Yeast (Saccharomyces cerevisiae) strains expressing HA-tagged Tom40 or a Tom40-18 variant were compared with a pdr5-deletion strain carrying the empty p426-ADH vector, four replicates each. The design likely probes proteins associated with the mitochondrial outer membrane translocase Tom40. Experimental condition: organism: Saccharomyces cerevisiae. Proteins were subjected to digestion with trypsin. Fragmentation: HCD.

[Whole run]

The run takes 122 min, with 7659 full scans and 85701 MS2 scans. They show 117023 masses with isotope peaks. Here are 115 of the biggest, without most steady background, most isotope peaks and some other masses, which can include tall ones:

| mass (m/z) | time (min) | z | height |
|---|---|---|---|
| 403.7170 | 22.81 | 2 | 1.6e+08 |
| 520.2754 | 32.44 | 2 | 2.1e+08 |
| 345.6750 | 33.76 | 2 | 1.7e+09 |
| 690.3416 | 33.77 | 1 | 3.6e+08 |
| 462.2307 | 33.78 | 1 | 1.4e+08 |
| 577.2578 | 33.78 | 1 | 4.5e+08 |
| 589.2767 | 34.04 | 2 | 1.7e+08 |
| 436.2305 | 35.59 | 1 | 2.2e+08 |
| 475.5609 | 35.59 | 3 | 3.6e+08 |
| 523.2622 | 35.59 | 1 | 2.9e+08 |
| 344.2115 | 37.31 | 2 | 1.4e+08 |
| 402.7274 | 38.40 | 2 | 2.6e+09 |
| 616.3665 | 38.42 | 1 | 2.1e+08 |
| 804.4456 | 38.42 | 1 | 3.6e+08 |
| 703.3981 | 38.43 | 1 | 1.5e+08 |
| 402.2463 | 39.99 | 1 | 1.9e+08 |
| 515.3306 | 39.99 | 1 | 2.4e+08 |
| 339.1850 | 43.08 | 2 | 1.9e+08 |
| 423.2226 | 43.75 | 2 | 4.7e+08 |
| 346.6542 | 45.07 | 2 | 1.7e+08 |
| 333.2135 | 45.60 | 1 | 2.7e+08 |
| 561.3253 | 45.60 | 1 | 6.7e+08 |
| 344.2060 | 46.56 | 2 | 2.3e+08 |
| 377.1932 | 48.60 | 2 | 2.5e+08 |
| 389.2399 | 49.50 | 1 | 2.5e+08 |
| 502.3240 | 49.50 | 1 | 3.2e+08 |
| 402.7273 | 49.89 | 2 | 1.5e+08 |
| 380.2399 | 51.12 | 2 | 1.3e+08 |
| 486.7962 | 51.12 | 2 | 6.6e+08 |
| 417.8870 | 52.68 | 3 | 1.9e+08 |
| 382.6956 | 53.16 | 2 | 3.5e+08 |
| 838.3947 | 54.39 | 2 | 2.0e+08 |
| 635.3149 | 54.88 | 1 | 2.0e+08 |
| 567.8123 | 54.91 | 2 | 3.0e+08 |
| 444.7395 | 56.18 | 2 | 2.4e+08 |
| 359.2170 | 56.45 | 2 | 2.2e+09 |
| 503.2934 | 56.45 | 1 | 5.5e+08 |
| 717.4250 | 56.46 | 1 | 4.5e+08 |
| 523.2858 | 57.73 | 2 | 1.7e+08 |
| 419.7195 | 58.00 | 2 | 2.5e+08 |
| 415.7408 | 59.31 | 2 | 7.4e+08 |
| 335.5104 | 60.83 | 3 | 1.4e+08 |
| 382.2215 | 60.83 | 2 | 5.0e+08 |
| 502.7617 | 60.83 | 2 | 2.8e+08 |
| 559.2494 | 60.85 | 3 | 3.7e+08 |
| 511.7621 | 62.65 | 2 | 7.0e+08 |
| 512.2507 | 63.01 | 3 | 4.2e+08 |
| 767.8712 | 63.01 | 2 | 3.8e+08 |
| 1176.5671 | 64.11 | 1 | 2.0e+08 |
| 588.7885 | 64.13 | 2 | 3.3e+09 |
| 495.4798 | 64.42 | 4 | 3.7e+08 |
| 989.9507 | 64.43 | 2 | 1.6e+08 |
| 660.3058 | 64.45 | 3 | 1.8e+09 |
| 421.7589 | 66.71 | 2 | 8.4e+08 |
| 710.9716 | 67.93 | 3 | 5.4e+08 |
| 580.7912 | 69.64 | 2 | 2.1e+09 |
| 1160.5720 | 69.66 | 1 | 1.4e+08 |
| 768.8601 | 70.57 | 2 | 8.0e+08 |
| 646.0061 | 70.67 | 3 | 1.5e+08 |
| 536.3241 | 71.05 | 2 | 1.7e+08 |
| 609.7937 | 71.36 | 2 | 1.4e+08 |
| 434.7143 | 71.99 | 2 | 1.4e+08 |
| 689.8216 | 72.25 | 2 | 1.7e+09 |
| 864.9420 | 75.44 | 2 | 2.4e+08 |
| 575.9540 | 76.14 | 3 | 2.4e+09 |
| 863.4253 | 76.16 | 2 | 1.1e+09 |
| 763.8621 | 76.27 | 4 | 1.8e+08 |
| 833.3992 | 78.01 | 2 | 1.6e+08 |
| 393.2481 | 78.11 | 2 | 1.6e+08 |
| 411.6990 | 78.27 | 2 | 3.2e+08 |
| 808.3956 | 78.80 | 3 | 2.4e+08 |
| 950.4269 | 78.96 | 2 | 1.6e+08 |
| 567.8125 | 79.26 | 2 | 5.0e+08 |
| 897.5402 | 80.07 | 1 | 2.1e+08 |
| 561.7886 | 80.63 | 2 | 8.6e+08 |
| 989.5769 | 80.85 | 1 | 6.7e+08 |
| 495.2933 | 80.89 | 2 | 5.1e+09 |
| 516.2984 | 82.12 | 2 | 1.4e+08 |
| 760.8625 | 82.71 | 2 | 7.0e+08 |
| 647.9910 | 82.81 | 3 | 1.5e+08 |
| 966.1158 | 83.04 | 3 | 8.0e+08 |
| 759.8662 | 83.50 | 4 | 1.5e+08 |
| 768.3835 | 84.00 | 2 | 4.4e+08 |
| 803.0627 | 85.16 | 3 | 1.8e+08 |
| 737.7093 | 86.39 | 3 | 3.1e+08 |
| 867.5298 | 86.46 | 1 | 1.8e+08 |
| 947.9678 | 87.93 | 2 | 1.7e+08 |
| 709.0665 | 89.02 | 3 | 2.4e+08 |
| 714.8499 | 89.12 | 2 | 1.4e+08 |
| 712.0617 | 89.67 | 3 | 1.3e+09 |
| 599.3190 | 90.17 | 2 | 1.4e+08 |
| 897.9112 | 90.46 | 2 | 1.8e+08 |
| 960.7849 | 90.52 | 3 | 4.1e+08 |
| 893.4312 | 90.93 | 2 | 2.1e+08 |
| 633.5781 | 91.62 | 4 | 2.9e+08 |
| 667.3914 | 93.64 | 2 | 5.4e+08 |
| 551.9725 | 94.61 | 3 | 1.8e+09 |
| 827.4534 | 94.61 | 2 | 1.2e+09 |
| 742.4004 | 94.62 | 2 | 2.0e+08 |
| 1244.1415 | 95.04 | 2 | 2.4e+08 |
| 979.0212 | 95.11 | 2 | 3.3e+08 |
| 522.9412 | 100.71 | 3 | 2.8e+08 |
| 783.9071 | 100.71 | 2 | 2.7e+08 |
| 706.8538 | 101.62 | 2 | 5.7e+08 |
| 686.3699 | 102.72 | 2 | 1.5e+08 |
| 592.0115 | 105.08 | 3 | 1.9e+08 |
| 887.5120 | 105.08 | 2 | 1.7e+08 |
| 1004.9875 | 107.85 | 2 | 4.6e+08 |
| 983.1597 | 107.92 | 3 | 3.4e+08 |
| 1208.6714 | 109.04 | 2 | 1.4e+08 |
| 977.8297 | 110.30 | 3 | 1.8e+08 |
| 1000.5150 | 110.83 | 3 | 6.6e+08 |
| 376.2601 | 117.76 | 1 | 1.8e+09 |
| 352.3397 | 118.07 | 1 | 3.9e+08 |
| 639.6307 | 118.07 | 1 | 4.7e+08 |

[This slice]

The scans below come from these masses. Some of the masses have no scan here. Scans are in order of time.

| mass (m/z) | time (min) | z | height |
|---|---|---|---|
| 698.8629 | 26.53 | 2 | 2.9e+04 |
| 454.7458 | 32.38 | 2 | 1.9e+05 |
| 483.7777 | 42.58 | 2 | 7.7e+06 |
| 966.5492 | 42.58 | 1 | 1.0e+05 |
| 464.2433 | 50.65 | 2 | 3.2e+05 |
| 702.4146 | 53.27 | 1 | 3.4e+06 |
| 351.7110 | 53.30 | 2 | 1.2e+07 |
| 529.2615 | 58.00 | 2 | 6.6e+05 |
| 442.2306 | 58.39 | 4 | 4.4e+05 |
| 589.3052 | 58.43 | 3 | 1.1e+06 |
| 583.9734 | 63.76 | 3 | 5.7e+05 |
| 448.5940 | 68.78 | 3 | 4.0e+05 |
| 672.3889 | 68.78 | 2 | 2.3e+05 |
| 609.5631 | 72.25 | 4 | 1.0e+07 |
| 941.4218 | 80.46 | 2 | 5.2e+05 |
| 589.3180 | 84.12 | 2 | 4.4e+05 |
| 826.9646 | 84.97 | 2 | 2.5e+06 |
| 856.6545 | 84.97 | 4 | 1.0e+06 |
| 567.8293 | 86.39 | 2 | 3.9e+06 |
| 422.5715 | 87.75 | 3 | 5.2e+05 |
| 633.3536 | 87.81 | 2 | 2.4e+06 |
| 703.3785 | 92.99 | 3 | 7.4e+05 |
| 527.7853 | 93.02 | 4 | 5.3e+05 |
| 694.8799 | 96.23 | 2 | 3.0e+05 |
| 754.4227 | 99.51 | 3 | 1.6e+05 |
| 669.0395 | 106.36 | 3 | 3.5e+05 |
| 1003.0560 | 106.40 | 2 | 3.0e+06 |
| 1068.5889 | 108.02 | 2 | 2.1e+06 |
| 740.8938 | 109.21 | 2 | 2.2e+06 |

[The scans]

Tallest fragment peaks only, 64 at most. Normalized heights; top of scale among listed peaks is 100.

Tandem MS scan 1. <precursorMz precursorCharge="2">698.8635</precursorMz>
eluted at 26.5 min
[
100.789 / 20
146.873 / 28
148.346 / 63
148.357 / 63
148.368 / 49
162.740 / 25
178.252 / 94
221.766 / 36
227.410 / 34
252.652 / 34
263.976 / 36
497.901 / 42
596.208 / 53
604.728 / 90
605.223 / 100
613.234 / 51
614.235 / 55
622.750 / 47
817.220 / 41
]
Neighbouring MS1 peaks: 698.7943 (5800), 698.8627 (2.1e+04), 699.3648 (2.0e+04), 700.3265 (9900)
Likeliest peptide: DGDPTQIELRPR - 0.30 / none of these - 0.70
Peak annotations: 614.235 [b6]

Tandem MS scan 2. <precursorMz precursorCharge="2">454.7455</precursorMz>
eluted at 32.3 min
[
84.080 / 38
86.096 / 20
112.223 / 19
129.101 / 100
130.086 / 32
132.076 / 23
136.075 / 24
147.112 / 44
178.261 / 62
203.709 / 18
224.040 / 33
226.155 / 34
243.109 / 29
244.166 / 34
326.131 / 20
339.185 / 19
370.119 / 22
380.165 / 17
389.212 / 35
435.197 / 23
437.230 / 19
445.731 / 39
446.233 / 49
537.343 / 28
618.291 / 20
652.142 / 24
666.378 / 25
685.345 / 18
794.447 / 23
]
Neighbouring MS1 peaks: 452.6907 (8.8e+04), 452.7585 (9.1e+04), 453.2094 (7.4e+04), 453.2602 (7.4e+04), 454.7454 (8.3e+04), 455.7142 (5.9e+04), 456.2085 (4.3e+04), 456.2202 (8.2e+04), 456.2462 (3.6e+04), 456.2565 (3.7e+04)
Likeliest peptide: NQEYVKK - 0.95
Peak annotations: 129.101 [y1-H2O], 446.233 [parent-NH3^2], 147.112 [y1], 84.080 [Imm-K-NH3], 389.212 [y6-NH3^2], 130.086 [y1-NH3], 243.109 [b2], 537.343 [y4], 666.378 [y5], 136.075 [Imm-Y], 794.447 [y6]

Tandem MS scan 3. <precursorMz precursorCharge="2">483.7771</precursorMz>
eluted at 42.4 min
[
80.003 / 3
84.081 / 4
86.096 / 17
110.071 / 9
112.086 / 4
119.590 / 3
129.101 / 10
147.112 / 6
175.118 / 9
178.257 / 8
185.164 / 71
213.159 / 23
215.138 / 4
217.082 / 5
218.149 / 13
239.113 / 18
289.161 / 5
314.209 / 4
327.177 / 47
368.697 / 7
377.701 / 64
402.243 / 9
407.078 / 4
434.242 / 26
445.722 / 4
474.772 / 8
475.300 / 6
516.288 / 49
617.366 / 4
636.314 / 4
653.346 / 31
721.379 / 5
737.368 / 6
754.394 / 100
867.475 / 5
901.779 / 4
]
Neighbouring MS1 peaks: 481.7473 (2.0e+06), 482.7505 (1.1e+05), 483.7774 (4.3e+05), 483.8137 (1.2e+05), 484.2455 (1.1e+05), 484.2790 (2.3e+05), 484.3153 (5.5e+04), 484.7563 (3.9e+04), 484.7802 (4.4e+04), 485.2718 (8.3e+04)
Likeliest peptide: VITHNLNR - 0.99
Peak annotations: 754.394 [y6], 185.164 [a2], 377.701 [y6^2], 516.288 [y4], 327.177 [y5^2], 653.346 [y5], 434.242 [y7^2], 213.159 [b2], 239.113 [internal-TH], 86.096 [Imm-L/I], 110.071 [Imm-H], 175.118 [y1], 402.243 [y3], 474.772 [parent-H2O^2], 368.697 [y6-H2O^2], 737.368 [y6-NH3], 289.161 [y2], 867.475 [y7], 636.314 [y5-NH3], 112.086 [Imm-R-NH3], 215.138 [internal-IT], 314.209 [b3]

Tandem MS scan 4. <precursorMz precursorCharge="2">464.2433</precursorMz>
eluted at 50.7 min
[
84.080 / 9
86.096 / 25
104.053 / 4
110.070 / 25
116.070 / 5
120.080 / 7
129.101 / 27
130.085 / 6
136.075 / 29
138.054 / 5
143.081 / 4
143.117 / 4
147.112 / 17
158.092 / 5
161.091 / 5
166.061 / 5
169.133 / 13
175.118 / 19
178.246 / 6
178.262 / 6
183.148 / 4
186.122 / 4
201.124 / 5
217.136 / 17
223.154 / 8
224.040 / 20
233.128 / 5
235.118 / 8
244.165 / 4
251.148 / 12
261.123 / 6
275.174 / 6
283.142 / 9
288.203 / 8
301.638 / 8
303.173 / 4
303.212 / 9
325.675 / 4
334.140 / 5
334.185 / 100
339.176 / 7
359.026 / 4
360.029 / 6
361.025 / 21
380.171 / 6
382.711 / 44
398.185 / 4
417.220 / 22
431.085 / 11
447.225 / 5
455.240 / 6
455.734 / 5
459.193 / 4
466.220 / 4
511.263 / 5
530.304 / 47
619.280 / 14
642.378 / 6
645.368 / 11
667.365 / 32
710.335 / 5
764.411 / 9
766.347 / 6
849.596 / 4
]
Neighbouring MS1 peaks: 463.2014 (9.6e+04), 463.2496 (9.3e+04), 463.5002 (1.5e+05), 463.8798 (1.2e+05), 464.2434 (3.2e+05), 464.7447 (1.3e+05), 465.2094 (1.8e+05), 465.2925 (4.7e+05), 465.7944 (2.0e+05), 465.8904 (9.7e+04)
Likeliest peptide: YPHLQNR - 0.95
Peak annotations: 334.185 [y5^2], 530.304 [y4], 382.711 [y6^2], 667.365 [y5], 136.075 [Imm-Y], 86.096 [Imm-L/I], 110.070 [Imm-H], 417.220 [y3], 175.118 [y1], 251.148 [internal-HL], 764.411 [y6], 223.154 [internal-HL-CO], 235.118 [internal-PH], 261.123 [b2], 455.240 [parent-H2O^2], 380.171 [b3-H2O], 455.734 [parent-NH3^2], 233.128 [a2], 158.092 [y1-NH3], 511.263 [b4], 398.185 [b3], 325.675 [y5-NH3^2]

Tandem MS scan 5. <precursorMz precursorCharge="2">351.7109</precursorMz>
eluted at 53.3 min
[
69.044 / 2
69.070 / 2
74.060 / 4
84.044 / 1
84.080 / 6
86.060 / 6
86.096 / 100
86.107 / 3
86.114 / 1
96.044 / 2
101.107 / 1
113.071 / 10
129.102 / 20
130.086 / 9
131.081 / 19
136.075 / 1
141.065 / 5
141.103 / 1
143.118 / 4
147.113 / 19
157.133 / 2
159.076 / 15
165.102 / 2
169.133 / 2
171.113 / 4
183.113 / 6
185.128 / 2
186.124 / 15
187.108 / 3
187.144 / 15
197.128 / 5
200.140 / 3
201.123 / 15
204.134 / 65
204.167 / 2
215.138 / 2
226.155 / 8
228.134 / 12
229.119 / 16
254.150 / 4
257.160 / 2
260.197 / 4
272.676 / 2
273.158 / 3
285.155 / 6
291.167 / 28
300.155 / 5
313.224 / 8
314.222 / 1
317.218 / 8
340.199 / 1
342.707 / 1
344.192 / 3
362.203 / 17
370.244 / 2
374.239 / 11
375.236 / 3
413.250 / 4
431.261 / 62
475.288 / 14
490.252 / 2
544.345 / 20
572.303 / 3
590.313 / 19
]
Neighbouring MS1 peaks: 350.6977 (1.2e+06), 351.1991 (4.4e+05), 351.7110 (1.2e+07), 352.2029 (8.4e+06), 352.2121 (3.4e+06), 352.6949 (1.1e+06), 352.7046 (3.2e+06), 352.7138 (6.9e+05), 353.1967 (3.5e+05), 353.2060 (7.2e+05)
Likeliest peptide: GTIGGIGK - 0.95
Peak annotations: 86.096 [Imm-L/I], 204.134 [y2], 431.261 [y5], 544.345 [y6], 129.102 [y1-H2O], 147.113 [y1], 131.081 [a2], 186.124 [y2-H2O], 159.076 [b2], 187.144 [internal-TI-CO], 228.134 [internal-IGG], 374.239 [y4], 130.086 [y1-NH3], 317.218 [y3], 84.080 [Imm-K-NH3], 285.155 [internal-GGIG], 141.065 [b2-H2O], 197.128 [internal-TI-H2O], 254.150 [b3-H2O], 74.060 [Imm-T], 171.113 [internal-IG], 143.118 [internal-IG-CO], 187.108 [y2-NH3], 272.676 [y6^2], 215.138 [internal-TI], 101.107 [Imm-K], 342.707 [parent-H2O^2]

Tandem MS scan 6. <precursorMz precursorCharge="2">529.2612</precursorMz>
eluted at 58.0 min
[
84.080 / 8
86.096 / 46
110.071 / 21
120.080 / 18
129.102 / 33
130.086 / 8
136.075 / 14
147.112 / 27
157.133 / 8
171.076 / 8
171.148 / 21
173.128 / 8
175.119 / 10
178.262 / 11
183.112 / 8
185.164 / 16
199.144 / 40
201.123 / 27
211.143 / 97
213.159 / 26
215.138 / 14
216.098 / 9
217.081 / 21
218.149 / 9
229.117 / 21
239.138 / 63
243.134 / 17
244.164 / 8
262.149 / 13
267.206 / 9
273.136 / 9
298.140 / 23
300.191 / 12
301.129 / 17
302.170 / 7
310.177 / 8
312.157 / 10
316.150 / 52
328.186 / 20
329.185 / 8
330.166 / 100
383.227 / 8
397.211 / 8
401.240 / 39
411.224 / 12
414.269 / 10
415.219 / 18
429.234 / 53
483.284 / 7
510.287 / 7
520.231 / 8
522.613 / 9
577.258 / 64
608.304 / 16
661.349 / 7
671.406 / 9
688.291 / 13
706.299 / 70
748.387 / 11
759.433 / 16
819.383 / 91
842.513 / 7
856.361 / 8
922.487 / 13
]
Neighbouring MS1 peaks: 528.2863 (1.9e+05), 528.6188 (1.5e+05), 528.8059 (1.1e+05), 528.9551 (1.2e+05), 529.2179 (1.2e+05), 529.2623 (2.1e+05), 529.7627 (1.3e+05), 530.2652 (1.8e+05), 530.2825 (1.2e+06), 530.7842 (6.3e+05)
Likeliest peptide: not identified

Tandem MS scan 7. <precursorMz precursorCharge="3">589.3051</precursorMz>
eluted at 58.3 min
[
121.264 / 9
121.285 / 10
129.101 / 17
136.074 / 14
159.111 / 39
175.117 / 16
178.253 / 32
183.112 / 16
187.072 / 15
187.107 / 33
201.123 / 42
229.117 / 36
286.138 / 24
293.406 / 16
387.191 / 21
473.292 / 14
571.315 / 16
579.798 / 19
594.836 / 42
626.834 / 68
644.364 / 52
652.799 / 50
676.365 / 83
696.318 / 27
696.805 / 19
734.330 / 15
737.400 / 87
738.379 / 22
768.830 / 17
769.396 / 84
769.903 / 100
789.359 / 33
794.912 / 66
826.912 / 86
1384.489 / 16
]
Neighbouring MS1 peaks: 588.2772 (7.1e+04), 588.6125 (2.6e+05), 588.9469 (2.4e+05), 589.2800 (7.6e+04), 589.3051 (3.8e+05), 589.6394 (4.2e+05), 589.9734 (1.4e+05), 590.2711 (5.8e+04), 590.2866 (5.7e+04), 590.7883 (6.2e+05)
Likeliest peptide: LN(+0.98)GEVAERPQHLVM(+15.99)R - 0.85 / none of these - 0.15
Peak annotations: 769.903 [y13^2 iso1], 737.400 [y13-CH4SO^2], 826.912 [y14^2], 769.396 [y13^2], 676.365 [y11^2], 626.834 [y10^2], 794.912 [y14-CH4SO^2], 644.364 [y11-CH4SO^2], 201.123 [a2], 229.117 [b2], 696.318 [b7-H2O], 286.138 [b3], 175.117 [y1]

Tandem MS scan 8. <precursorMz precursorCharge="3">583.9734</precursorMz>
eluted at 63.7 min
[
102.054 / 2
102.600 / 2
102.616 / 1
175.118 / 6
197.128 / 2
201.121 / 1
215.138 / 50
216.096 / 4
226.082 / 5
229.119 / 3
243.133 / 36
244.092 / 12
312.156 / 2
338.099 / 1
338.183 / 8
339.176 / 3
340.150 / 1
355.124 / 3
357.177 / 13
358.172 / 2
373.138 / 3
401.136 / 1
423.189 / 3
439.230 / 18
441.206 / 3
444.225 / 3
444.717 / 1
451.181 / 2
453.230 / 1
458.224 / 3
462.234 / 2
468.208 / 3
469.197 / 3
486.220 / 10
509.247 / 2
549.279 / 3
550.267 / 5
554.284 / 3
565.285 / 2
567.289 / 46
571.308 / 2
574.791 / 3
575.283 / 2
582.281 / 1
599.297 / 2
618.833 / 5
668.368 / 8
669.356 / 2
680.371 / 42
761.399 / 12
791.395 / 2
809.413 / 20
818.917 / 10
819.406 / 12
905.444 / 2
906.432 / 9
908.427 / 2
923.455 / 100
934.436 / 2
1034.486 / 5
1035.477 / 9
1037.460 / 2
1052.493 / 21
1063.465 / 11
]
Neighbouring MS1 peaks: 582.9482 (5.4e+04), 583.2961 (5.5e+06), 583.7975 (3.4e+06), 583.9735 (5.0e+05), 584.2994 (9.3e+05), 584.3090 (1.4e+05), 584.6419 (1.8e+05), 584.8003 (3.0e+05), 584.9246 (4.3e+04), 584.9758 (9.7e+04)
Likeliest peptide: LN(+0.98)GEVAERPQHLVMR - 0.35 / none of these - 0.65
Peak annotations: 761.399 [y13^2], 818.917 [y14^2], 668.368 [y11^2], 175.118 [y1], 618.833 [y10^2], 229.119 [b2], 102.054 [Imm-E], 201.121 [a2]

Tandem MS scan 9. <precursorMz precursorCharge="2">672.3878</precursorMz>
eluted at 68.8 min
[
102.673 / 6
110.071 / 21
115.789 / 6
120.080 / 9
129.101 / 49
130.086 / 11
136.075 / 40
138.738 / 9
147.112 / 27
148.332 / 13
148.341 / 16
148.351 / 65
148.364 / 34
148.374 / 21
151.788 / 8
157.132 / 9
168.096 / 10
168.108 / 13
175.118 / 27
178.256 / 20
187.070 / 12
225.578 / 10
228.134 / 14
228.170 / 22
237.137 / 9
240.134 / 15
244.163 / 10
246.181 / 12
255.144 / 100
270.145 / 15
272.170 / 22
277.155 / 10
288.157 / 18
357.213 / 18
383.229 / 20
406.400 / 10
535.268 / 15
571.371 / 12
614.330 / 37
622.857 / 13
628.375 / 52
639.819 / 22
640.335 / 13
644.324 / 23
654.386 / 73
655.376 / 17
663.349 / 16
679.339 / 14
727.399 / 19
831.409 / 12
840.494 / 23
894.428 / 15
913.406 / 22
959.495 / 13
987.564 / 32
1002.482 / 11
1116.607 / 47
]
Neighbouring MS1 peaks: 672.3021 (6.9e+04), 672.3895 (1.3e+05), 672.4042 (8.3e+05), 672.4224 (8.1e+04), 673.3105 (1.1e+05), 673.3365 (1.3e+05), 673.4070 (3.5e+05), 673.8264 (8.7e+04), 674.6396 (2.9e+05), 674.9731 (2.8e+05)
Likeliest peptide: VKEFLIANNPAK - 0.99
Peak annotations: 129.101 [y1-H2O], 1116.607 [y10], 614.330 [y6], 987.564 [y9], 147.112 [y1], 840.494 [y8], 228.170 [b2], 727.399 [y7], 357.213 [b3], 622.857 [y11^2], 130.086 [y1-NH3], 120.080 [Imm-F]

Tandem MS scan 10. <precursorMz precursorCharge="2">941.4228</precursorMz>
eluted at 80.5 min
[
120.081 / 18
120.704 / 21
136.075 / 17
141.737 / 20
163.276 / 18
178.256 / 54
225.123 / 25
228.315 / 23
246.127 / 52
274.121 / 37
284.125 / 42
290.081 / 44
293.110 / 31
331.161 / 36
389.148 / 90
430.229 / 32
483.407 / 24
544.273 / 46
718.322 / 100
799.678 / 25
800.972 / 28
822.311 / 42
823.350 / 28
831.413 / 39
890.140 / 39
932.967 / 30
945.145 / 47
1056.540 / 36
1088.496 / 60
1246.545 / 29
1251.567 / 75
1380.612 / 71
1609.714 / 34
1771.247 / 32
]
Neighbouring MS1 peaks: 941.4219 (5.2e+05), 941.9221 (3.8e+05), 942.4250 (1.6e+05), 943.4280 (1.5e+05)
Likeliest peptide: VC[+71.0371]DIEYEQLC[+71.0371]NVDS[-18.0106]K - 0.20 / VC[+71.0371]DIEYEQLC[+71.0371]NVD[-18.0106]SK - 0.15 / none of these - 0.65
Positional isomers that this scan does not fully resolve.
Peak annotations for the first candidate: 718.322 [y6], 389.148 [b3], 1251.567 [y10], 1380.612 [y11], 1088.496 [y9], 246.127 [a2], 544.273 [y5], 290.081 [internal-C[+71.0371]D], 284.125 [internal-VDS[-18.0106]], 274.121 [b2], 331.161 [y3], 430.229 [y4], 136.075 [Imm-Y]

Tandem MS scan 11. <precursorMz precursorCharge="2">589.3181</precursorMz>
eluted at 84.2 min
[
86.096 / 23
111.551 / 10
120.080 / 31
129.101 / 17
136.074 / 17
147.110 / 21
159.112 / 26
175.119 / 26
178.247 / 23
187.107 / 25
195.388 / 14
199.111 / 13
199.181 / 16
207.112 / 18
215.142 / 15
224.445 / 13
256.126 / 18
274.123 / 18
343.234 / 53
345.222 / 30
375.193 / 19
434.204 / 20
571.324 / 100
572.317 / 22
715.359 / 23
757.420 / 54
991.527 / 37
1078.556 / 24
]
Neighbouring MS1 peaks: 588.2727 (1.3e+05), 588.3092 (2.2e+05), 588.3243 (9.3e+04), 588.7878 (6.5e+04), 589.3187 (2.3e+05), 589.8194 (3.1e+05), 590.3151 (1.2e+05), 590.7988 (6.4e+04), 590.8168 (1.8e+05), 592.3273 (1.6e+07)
Likeliest peptide: VSSFSVPMPVK - 0.99
Peak annotations: 571.324 [y5], 757.420 [y7], 343.234 [y3], 991.527 [y9], 120.080 [Imm-F], 159.112 [a2], 187.107 [b2], 1078.556 [y10], 147.110 [y1], 256.126 [b3-H2O], 129.101 [y1-H2O]

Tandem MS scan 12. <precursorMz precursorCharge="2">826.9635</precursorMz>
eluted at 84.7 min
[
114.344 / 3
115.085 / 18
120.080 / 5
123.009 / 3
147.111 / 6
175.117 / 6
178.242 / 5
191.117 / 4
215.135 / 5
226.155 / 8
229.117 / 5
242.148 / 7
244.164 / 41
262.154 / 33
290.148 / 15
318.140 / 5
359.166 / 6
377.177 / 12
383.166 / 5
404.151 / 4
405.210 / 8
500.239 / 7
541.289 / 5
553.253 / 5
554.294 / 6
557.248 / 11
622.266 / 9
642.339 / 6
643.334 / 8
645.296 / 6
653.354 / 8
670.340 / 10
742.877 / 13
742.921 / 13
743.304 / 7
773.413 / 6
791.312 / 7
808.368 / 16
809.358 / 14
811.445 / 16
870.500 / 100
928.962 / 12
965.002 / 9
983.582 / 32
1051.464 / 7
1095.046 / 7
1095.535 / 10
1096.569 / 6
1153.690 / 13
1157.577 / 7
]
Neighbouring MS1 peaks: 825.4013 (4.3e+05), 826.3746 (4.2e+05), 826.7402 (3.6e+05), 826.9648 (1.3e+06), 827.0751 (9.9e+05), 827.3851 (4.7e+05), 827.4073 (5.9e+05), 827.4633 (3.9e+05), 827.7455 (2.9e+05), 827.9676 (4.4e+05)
Likeliest peptide: AAVEEGILPGGGTALVKA - 0.85 / none of these - 0.15
Peak annotations: 870.500 [y10], 983.582 [y11], 115.085 [a2], 1153.690 [y13], 557.248 [b6], 670.340 [b7], 500.239 [b5], 242.148 [b3], 642.339 [a7]

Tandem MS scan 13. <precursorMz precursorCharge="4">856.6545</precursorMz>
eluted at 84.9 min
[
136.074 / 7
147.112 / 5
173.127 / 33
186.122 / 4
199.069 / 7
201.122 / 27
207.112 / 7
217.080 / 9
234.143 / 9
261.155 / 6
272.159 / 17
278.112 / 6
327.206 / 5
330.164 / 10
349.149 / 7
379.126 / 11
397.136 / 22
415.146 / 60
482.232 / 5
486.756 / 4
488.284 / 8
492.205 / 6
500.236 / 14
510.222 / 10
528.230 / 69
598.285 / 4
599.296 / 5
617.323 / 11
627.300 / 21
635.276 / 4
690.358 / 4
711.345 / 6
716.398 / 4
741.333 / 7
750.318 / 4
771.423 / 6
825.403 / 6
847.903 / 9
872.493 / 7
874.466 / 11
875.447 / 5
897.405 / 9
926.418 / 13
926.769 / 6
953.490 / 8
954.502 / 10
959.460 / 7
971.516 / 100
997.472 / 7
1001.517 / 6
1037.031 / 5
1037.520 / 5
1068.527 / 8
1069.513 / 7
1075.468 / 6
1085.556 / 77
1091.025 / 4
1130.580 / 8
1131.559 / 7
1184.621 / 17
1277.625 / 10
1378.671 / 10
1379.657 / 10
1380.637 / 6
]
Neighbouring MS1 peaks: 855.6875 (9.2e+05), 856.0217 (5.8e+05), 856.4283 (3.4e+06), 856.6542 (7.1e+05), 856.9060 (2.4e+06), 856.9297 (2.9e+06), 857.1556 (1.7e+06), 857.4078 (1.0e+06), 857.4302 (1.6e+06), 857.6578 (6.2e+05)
Likeliest peptide: SLAYNVSNDYSHHDIESITFEETSHTIVSK - 0.90
Peak annotations: 173.127 [a2], 201.122 [b2], 272.159 [b3], 1277.625 [y11], 1378.671 [y12], 234.143 [y2], 136.074 [Imm-Y], 959.460 [y17-H2O^2], 1001.517 [y9], 771.423 [y7], 147.112 [y1]

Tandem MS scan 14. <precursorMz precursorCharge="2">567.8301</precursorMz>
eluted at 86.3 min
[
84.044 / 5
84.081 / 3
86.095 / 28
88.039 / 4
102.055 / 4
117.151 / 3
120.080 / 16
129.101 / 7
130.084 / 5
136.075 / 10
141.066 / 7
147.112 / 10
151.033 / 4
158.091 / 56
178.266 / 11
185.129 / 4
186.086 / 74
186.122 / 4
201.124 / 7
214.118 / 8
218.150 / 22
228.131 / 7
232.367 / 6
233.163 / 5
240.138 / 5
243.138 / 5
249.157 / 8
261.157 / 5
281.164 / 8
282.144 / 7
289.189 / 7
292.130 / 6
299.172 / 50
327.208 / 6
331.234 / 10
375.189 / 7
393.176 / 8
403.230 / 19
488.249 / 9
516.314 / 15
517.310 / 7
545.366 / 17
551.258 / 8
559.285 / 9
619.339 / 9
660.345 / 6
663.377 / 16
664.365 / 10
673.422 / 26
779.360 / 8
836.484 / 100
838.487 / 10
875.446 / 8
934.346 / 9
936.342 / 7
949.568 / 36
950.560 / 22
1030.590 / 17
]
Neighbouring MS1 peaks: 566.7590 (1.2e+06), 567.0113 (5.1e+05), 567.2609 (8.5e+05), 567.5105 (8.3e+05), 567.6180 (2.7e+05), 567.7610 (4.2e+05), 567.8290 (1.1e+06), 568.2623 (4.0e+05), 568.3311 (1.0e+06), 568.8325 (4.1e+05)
Likeliest peptide: NAIYQTLLAK - 0.99
Peak annotations: 836.484 [y7], 186.086 [b2], 158.091 [a2], 299.172 [b3], 949.568 [y8], 86.095 [Imm-L/I], 673.422 [y6], 218.150 [y2], 545.366 [y5], 136.075 [Imm-Y], 147.112 [y1], 331.234 [y3], 393.176 [internal-YQT], 281.164 [b3-H2O], 282.144 [b3-NH3], 129.101 [y1-H2O], 201.124 [y2-NH3], 292.130 [internal-YQ], 130.084 [y1-NH3], 84.044 [Imm-Q-NH3], 185.129 [internal-AI], 84.081 [Imm-K-NH3]

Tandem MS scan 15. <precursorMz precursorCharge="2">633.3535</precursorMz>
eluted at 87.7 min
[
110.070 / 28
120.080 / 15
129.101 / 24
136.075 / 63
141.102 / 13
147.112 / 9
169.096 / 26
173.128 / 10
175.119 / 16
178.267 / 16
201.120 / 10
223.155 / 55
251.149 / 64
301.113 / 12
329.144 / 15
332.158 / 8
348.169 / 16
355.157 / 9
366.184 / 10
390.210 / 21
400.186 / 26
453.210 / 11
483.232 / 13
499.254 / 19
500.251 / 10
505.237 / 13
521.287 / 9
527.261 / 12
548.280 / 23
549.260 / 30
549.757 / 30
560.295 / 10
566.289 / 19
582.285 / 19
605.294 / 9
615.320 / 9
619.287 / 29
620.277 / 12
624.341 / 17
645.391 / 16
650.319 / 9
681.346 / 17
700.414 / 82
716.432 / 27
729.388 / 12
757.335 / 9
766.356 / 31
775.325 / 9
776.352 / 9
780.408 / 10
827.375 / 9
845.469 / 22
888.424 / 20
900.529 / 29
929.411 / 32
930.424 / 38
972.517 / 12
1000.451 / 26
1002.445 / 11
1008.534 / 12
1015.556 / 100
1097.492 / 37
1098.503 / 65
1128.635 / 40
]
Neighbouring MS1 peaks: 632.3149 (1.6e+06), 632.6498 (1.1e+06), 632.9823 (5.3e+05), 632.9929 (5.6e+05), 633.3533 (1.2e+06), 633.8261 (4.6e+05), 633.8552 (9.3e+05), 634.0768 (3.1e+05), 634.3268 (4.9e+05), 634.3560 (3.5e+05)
Likeliest peptide: HLDSLPFAPLR - 0.99
Peak annotations: 1015.556 [y9], 700.414 [y6], 251.149 [b2], 223.155 [a2], 1128.635 [y10], 900.529 [y8], 110.070 [Imm-H], 548.280 [b5-H2O], 566.289 [b5], 624.341 [parent-H2O^2], 348.169 [b3-H2O], 175.119 [y1], 120.080 [Imm-F], 453.210 [b4]

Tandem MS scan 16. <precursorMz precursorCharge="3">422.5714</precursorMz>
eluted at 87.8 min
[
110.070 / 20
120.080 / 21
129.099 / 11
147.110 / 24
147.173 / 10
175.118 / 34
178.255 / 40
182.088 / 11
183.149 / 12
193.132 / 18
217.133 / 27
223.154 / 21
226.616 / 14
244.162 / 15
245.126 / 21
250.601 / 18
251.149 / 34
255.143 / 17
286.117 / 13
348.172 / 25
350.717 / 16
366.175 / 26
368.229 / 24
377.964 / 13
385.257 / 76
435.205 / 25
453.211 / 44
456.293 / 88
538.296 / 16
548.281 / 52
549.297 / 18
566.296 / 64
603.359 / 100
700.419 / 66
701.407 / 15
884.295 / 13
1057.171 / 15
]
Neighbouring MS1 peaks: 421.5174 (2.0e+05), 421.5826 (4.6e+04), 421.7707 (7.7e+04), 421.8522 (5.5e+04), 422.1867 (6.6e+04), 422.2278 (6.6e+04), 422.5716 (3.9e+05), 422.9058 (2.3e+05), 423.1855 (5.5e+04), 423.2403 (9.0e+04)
The same neutral mass as scan 15, at another charge and at about the same time. Shared peaks include scan 15's b2, b4, b5, y1 and y6.
Likeliest peptide: HLDSLPFAPLR - 0.99
Peak annotations: 603.359 [y5], 456.293 [y4], 385.257 [y3], 700.419 [y6], 566.296 [b5], 548.281 [b5-H2O], 453.211 [b4], 251.149 [b2], 175.118 [y1], 366.175 [b3], 348.172 [b3-H2O], 435.205 [b4-H2O], 368.229 [y3-NH3], 223.154 [a2], 120.080 [Imm-F], 110.070 [Imm-H], 193.132 [y3^2], 350.717 [y6^2], 538.296 [a5]

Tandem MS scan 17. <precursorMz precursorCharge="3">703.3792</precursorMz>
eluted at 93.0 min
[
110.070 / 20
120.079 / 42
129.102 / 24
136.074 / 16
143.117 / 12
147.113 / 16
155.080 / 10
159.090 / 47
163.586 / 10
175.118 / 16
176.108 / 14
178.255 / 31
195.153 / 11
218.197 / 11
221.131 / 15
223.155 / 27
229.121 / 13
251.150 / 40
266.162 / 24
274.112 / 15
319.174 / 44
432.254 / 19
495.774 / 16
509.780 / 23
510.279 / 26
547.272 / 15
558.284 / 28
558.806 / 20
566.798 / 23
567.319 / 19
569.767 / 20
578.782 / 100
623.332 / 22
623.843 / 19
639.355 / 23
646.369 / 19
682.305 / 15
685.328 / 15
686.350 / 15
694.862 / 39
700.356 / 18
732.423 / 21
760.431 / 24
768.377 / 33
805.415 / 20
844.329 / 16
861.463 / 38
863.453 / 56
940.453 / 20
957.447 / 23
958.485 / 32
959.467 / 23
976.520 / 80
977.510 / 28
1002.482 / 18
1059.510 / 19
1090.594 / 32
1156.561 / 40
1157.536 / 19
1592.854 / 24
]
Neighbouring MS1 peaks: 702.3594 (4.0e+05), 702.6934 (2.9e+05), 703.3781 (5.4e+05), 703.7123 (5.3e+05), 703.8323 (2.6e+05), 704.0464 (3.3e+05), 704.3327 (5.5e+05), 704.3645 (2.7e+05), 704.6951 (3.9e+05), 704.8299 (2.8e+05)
Likeliest peptide: HLHKPYEINLMEELTLK - 0.90
Peak annotations: 976.520 [y8], 863.453 [y7], 251.150 [b2], 1090.594 [y9], 558.284 [b9-NH3^2], 977.510 [y16-NH3^2], 223.155 [a2], 510.279 [b8^2 iso1], 1592.854 [y13], 129.102 [y1-H2O], 509.780 [b8^2], 566.798 [b9^2], 623.332 [b10^2], 732.423 [y6], 110.070 [Imm-H], 136.074 [Imm-Y], 147.113 [y1]

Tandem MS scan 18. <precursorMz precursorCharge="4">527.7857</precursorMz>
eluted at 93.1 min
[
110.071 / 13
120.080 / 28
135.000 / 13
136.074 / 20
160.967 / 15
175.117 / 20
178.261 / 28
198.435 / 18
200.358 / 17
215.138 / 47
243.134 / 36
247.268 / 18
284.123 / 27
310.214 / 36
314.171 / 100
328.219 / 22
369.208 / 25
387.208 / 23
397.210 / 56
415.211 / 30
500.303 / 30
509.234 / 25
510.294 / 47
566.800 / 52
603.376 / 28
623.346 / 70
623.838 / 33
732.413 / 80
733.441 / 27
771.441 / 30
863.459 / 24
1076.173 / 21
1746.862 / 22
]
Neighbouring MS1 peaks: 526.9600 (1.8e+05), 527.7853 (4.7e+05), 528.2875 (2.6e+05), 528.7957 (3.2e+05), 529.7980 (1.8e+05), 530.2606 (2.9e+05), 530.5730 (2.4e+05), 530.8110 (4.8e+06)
The same neutral mass as scan 17, at another charge and at about the same time. The peaks in common include that scan's b9^2, b10^2, y6 and y7.
Likeliest peptide: HLHKPYEINLMEELTLK - 0.90
Peak annotations: 732.413 [y6], 623.346 [b10^2], 566.800 [b9^2], 603.376 [y5], 863.459 [y7], 136.074 [Imm-Y], 110.071 [Imm-H]

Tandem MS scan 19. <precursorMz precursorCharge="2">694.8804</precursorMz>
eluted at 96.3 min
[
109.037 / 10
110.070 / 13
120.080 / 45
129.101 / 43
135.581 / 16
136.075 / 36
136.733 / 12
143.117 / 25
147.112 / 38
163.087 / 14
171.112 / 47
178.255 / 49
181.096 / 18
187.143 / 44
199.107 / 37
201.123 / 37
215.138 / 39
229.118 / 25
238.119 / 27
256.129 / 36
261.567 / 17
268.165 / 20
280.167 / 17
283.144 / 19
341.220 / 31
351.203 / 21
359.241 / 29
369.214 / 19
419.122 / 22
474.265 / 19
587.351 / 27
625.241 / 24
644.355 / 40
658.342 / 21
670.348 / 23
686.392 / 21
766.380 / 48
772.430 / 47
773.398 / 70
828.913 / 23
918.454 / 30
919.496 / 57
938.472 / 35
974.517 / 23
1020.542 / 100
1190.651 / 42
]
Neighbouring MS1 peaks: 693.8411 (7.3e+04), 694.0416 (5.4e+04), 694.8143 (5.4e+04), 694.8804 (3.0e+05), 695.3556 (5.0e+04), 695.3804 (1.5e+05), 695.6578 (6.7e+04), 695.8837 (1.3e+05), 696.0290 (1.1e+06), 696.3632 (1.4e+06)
Likeliest peptide: TPGLTFNAIDLAR - 0.99
Peak annotations: 1020.542 [y9], 919.496 [y8], 171.112 [a2], 772.430 [y7], 120.080 [Imm-F], 187.143 [internal-LT-CO], 1190.651 [y11], 644.355 [y12^2], 215.138 [internal-LT], 199.107 [b2], 201.123 [internal-ID-CO], 256.129 [b3], 341.220 [a4], 359.241 [y3], 238.119 [b3-H2O], 587.351 [y5], 229.118 [internal-ID], 351.203 [b4-H2O], 268.165 [internal-PGL], 369.214 [b4], 474.265 [y4], 181.096 [b2-H2O]

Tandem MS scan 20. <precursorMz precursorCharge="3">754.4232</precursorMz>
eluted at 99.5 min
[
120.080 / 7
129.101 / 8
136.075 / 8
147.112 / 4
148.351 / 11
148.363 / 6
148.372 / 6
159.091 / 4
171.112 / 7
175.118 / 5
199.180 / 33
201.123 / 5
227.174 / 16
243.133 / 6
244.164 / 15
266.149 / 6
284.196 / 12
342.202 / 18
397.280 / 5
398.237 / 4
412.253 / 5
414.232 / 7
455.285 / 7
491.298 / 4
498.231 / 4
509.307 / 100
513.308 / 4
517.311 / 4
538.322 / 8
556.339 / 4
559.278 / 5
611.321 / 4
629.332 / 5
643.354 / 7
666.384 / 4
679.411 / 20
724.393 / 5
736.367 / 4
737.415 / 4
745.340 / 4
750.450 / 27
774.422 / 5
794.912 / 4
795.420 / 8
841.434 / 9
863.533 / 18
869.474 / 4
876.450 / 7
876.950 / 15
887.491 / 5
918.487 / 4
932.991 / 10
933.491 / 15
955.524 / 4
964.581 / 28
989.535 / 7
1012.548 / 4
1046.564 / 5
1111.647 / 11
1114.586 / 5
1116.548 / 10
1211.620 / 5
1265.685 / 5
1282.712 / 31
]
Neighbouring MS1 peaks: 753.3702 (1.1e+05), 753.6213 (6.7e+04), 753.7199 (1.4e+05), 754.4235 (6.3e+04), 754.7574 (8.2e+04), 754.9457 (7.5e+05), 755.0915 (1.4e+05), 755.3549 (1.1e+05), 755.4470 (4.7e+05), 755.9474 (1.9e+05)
Likeliest peptide: VAIIIYTLYGHVAATAEAEKK - 0.90
Peak annotations: 933.491 [y17^2 iso1], 876.950 [y16^2 iso1], 284.196 [b3], 932.991 [y17^2], 136.075 [Imm-Y], 795.420 [y15^2 iso1], 129.101 [y1-H2O], 876.450 [y16^2], 989.535 [y18^2], 171.112 [b2], 397.280 [b4], 147.112 [y1], 794.912 [y15^2], 918.487 [y9]

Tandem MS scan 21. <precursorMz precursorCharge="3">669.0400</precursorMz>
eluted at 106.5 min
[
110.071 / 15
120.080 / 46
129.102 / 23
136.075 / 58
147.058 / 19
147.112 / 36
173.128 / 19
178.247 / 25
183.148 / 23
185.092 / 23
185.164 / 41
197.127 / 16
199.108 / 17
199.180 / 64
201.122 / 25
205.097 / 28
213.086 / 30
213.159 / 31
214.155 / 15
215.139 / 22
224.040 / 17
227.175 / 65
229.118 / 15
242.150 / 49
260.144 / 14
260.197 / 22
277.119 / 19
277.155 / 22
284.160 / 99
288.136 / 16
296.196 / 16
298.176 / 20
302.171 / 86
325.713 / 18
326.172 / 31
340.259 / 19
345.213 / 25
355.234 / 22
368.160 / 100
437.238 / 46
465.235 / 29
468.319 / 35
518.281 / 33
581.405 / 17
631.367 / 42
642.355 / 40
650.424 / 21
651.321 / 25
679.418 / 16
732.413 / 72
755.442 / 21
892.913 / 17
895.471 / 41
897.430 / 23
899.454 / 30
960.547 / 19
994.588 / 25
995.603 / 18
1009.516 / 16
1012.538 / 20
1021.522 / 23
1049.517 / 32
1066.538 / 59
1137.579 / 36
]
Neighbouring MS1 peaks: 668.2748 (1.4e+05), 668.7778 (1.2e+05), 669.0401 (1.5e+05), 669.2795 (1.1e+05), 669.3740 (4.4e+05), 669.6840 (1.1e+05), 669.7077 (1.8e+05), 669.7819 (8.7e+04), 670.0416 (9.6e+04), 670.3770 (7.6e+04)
Likeliest peptide: ILLQLC[+71.0371]LAGNYTLEEIK - 0.90
Peak annotations: 732.413 [y6], 227.175 [b2], 199.180 [a2], 1066.538 [y9], 136.075 [Imm-Y], 242.150 [internal-LAG], 631.367 [y5], 895.471 [y7], 147.112 [y1], 1137.579 [y10], 468.319 [b4], 518.281 [y4], 1049.517 [y9-NH3], 129.102 [y1-H2O], 355.234 [internal-LLQ], 260.197 [y2], 755.442 [b6], 340.259 [b3], 581.405 [b5], 1009.516 [y8]

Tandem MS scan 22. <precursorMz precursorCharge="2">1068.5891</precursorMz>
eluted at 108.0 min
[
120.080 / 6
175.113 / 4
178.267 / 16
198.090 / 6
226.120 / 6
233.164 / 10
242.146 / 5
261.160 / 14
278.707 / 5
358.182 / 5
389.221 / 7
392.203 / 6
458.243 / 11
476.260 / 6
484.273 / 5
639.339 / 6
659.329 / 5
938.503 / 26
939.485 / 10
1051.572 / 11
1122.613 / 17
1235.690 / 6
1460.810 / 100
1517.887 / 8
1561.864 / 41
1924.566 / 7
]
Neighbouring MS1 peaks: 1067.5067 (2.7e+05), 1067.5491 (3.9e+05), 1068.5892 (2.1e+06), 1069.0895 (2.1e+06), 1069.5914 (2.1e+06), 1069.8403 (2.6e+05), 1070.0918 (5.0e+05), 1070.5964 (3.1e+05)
Likeliest peptide: FLQSVTPQLALGLETLYSR - 0.99
Peak annotations: 1460.810 [y13], 1561.864 [y14], 938.503 [y8], 1122.613 [y10], 261.160 [b2], 458.243 [b4-H2O], 1051.572 [y9], 233.164 [a2], 389.221 [b3], 120.080 [Imm-F], 476.260 [b4], 639.339 [y5], 226.120 [internal-PQ], 1235.690 [y11], 659.329 [b6-NH3]

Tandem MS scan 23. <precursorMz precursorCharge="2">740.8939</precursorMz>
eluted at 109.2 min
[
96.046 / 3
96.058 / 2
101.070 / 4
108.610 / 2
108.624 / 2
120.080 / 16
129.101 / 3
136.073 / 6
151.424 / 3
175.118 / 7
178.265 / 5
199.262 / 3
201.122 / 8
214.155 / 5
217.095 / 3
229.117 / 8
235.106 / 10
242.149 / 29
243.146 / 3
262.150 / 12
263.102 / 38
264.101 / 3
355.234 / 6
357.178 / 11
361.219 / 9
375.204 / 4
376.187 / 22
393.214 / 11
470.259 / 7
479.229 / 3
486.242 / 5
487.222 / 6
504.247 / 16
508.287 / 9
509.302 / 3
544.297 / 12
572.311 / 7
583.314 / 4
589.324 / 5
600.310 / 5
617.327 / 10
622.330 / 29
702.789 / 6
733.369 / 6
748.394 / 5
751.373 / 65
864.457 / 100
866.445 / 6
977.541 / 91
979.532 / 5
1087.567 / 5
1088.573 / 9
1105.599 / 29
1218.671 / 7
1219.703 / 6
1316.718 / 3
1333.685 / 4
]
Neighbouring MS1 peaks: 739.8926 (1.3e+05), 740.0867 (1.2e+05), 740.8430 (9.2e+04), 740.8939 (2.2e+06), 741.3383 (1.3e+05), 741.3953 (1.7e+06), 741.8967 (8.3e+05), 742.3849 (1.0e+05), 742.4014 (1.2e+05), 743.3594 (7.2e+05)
Likeliest peptide: FDLQLLENFVSR - 0.99
Peak annotations: 864.457 [y7], 977.541 [y8], 751.373 [y6], 263.102 [b2], 1105.599 [y9], 622.330 [y5], 242.149 [internal-LQ], 376.187 [b3], 504.247 [b4], 120.080 [Imm-F], 262.150 [y2], 544.297 [y9-H2O^2], 357.178 [internal-DLQ], 235.106 [a2], 617.327 [b5], 361.219 [y3], 1088.573 [y9-NH3], 508.287 [y4], 229.117 [internal-DL], 201.122 [internal-DL-CO], 470.259 [internal-DLQL], 1218.671 [y10], 175.118 [y1], 355.234 [internal-LQL], 487.222 [b4-NH3], 733.369 [y6-H2O], 214.155 [internal-LQ-CO], 101.070 [Imm-Q]

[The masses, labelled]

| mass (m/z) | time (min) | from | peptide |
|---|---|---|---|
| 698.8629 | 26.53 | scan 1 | DGDPTQIELRPR (only a guess) |
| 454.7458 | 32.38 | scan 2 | NQEYVKK |
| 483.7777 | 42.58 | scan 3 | VITHNLNR |
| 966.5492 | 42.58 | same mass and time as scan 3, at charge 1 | VITHNLNR |
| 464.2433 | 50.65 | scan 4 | YPHLQNR |
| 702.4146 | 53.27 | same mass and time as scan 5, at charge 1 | GTIGGIGK |
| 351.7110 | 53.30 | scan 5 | GTIGGIGK |
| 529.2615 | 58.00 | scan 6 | unknown |
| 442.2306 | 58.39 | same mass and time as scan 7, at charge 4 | LN(+0.98)GEVAERPQHLVM(+15.99)R |
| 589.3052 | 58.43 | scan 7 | LN(+0.98)GEVAERPQHLVM(+15.99)R |
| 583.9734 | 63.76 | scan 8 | LN(+0.98)GEVAERPQHLVMR (only a guess) |
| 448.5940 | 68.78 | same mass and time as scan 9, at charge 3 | VKEFLIANNPAK |
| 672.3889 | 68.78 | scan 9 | VKEFLIANNPAK |
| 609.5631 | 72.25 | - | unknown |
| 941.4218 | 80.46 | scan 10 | VC[+71.0371]DIEYEQLC[+71.0371]NVDS[-18.0106]K (only a guess) |
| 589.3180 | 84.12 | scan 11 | VSSFSVPMPVK |
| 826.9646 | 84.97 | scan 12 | AAVEEGILPGGGTALVKA |
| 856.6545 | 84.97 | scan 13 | SLAYNVSNDYSHHDIESITFEETSHTIVSK |
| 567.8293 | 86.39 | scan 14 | NAIYQTLLAK |
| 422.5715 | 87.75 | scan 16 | HLDSLPFAPLR |
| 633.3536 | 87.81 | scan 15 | HLDSLPFAPLR |
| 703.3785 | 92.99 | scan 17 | HLHKPYEINLMEELTLK |
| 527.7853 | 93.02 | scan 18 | HLHKPYEINLMEELTLK |
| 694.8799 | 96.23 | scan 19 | TPGLTFNAIDLAR |
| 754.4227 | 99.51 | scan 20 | VAIIIYTLYGHVAATAEAEKK |
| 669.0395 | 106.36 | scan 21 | ILLQLC[+71.0371]LAGNYTLEEIK |
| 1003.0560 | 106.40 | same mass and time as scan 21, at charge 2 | ILLQLC[+71.0371]LAGNYTLEEIK |
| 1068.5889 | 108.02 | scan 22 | FLQSVTPQLALGLETLYSR |
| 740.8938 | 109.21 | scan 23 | FDLQLLENFVSR |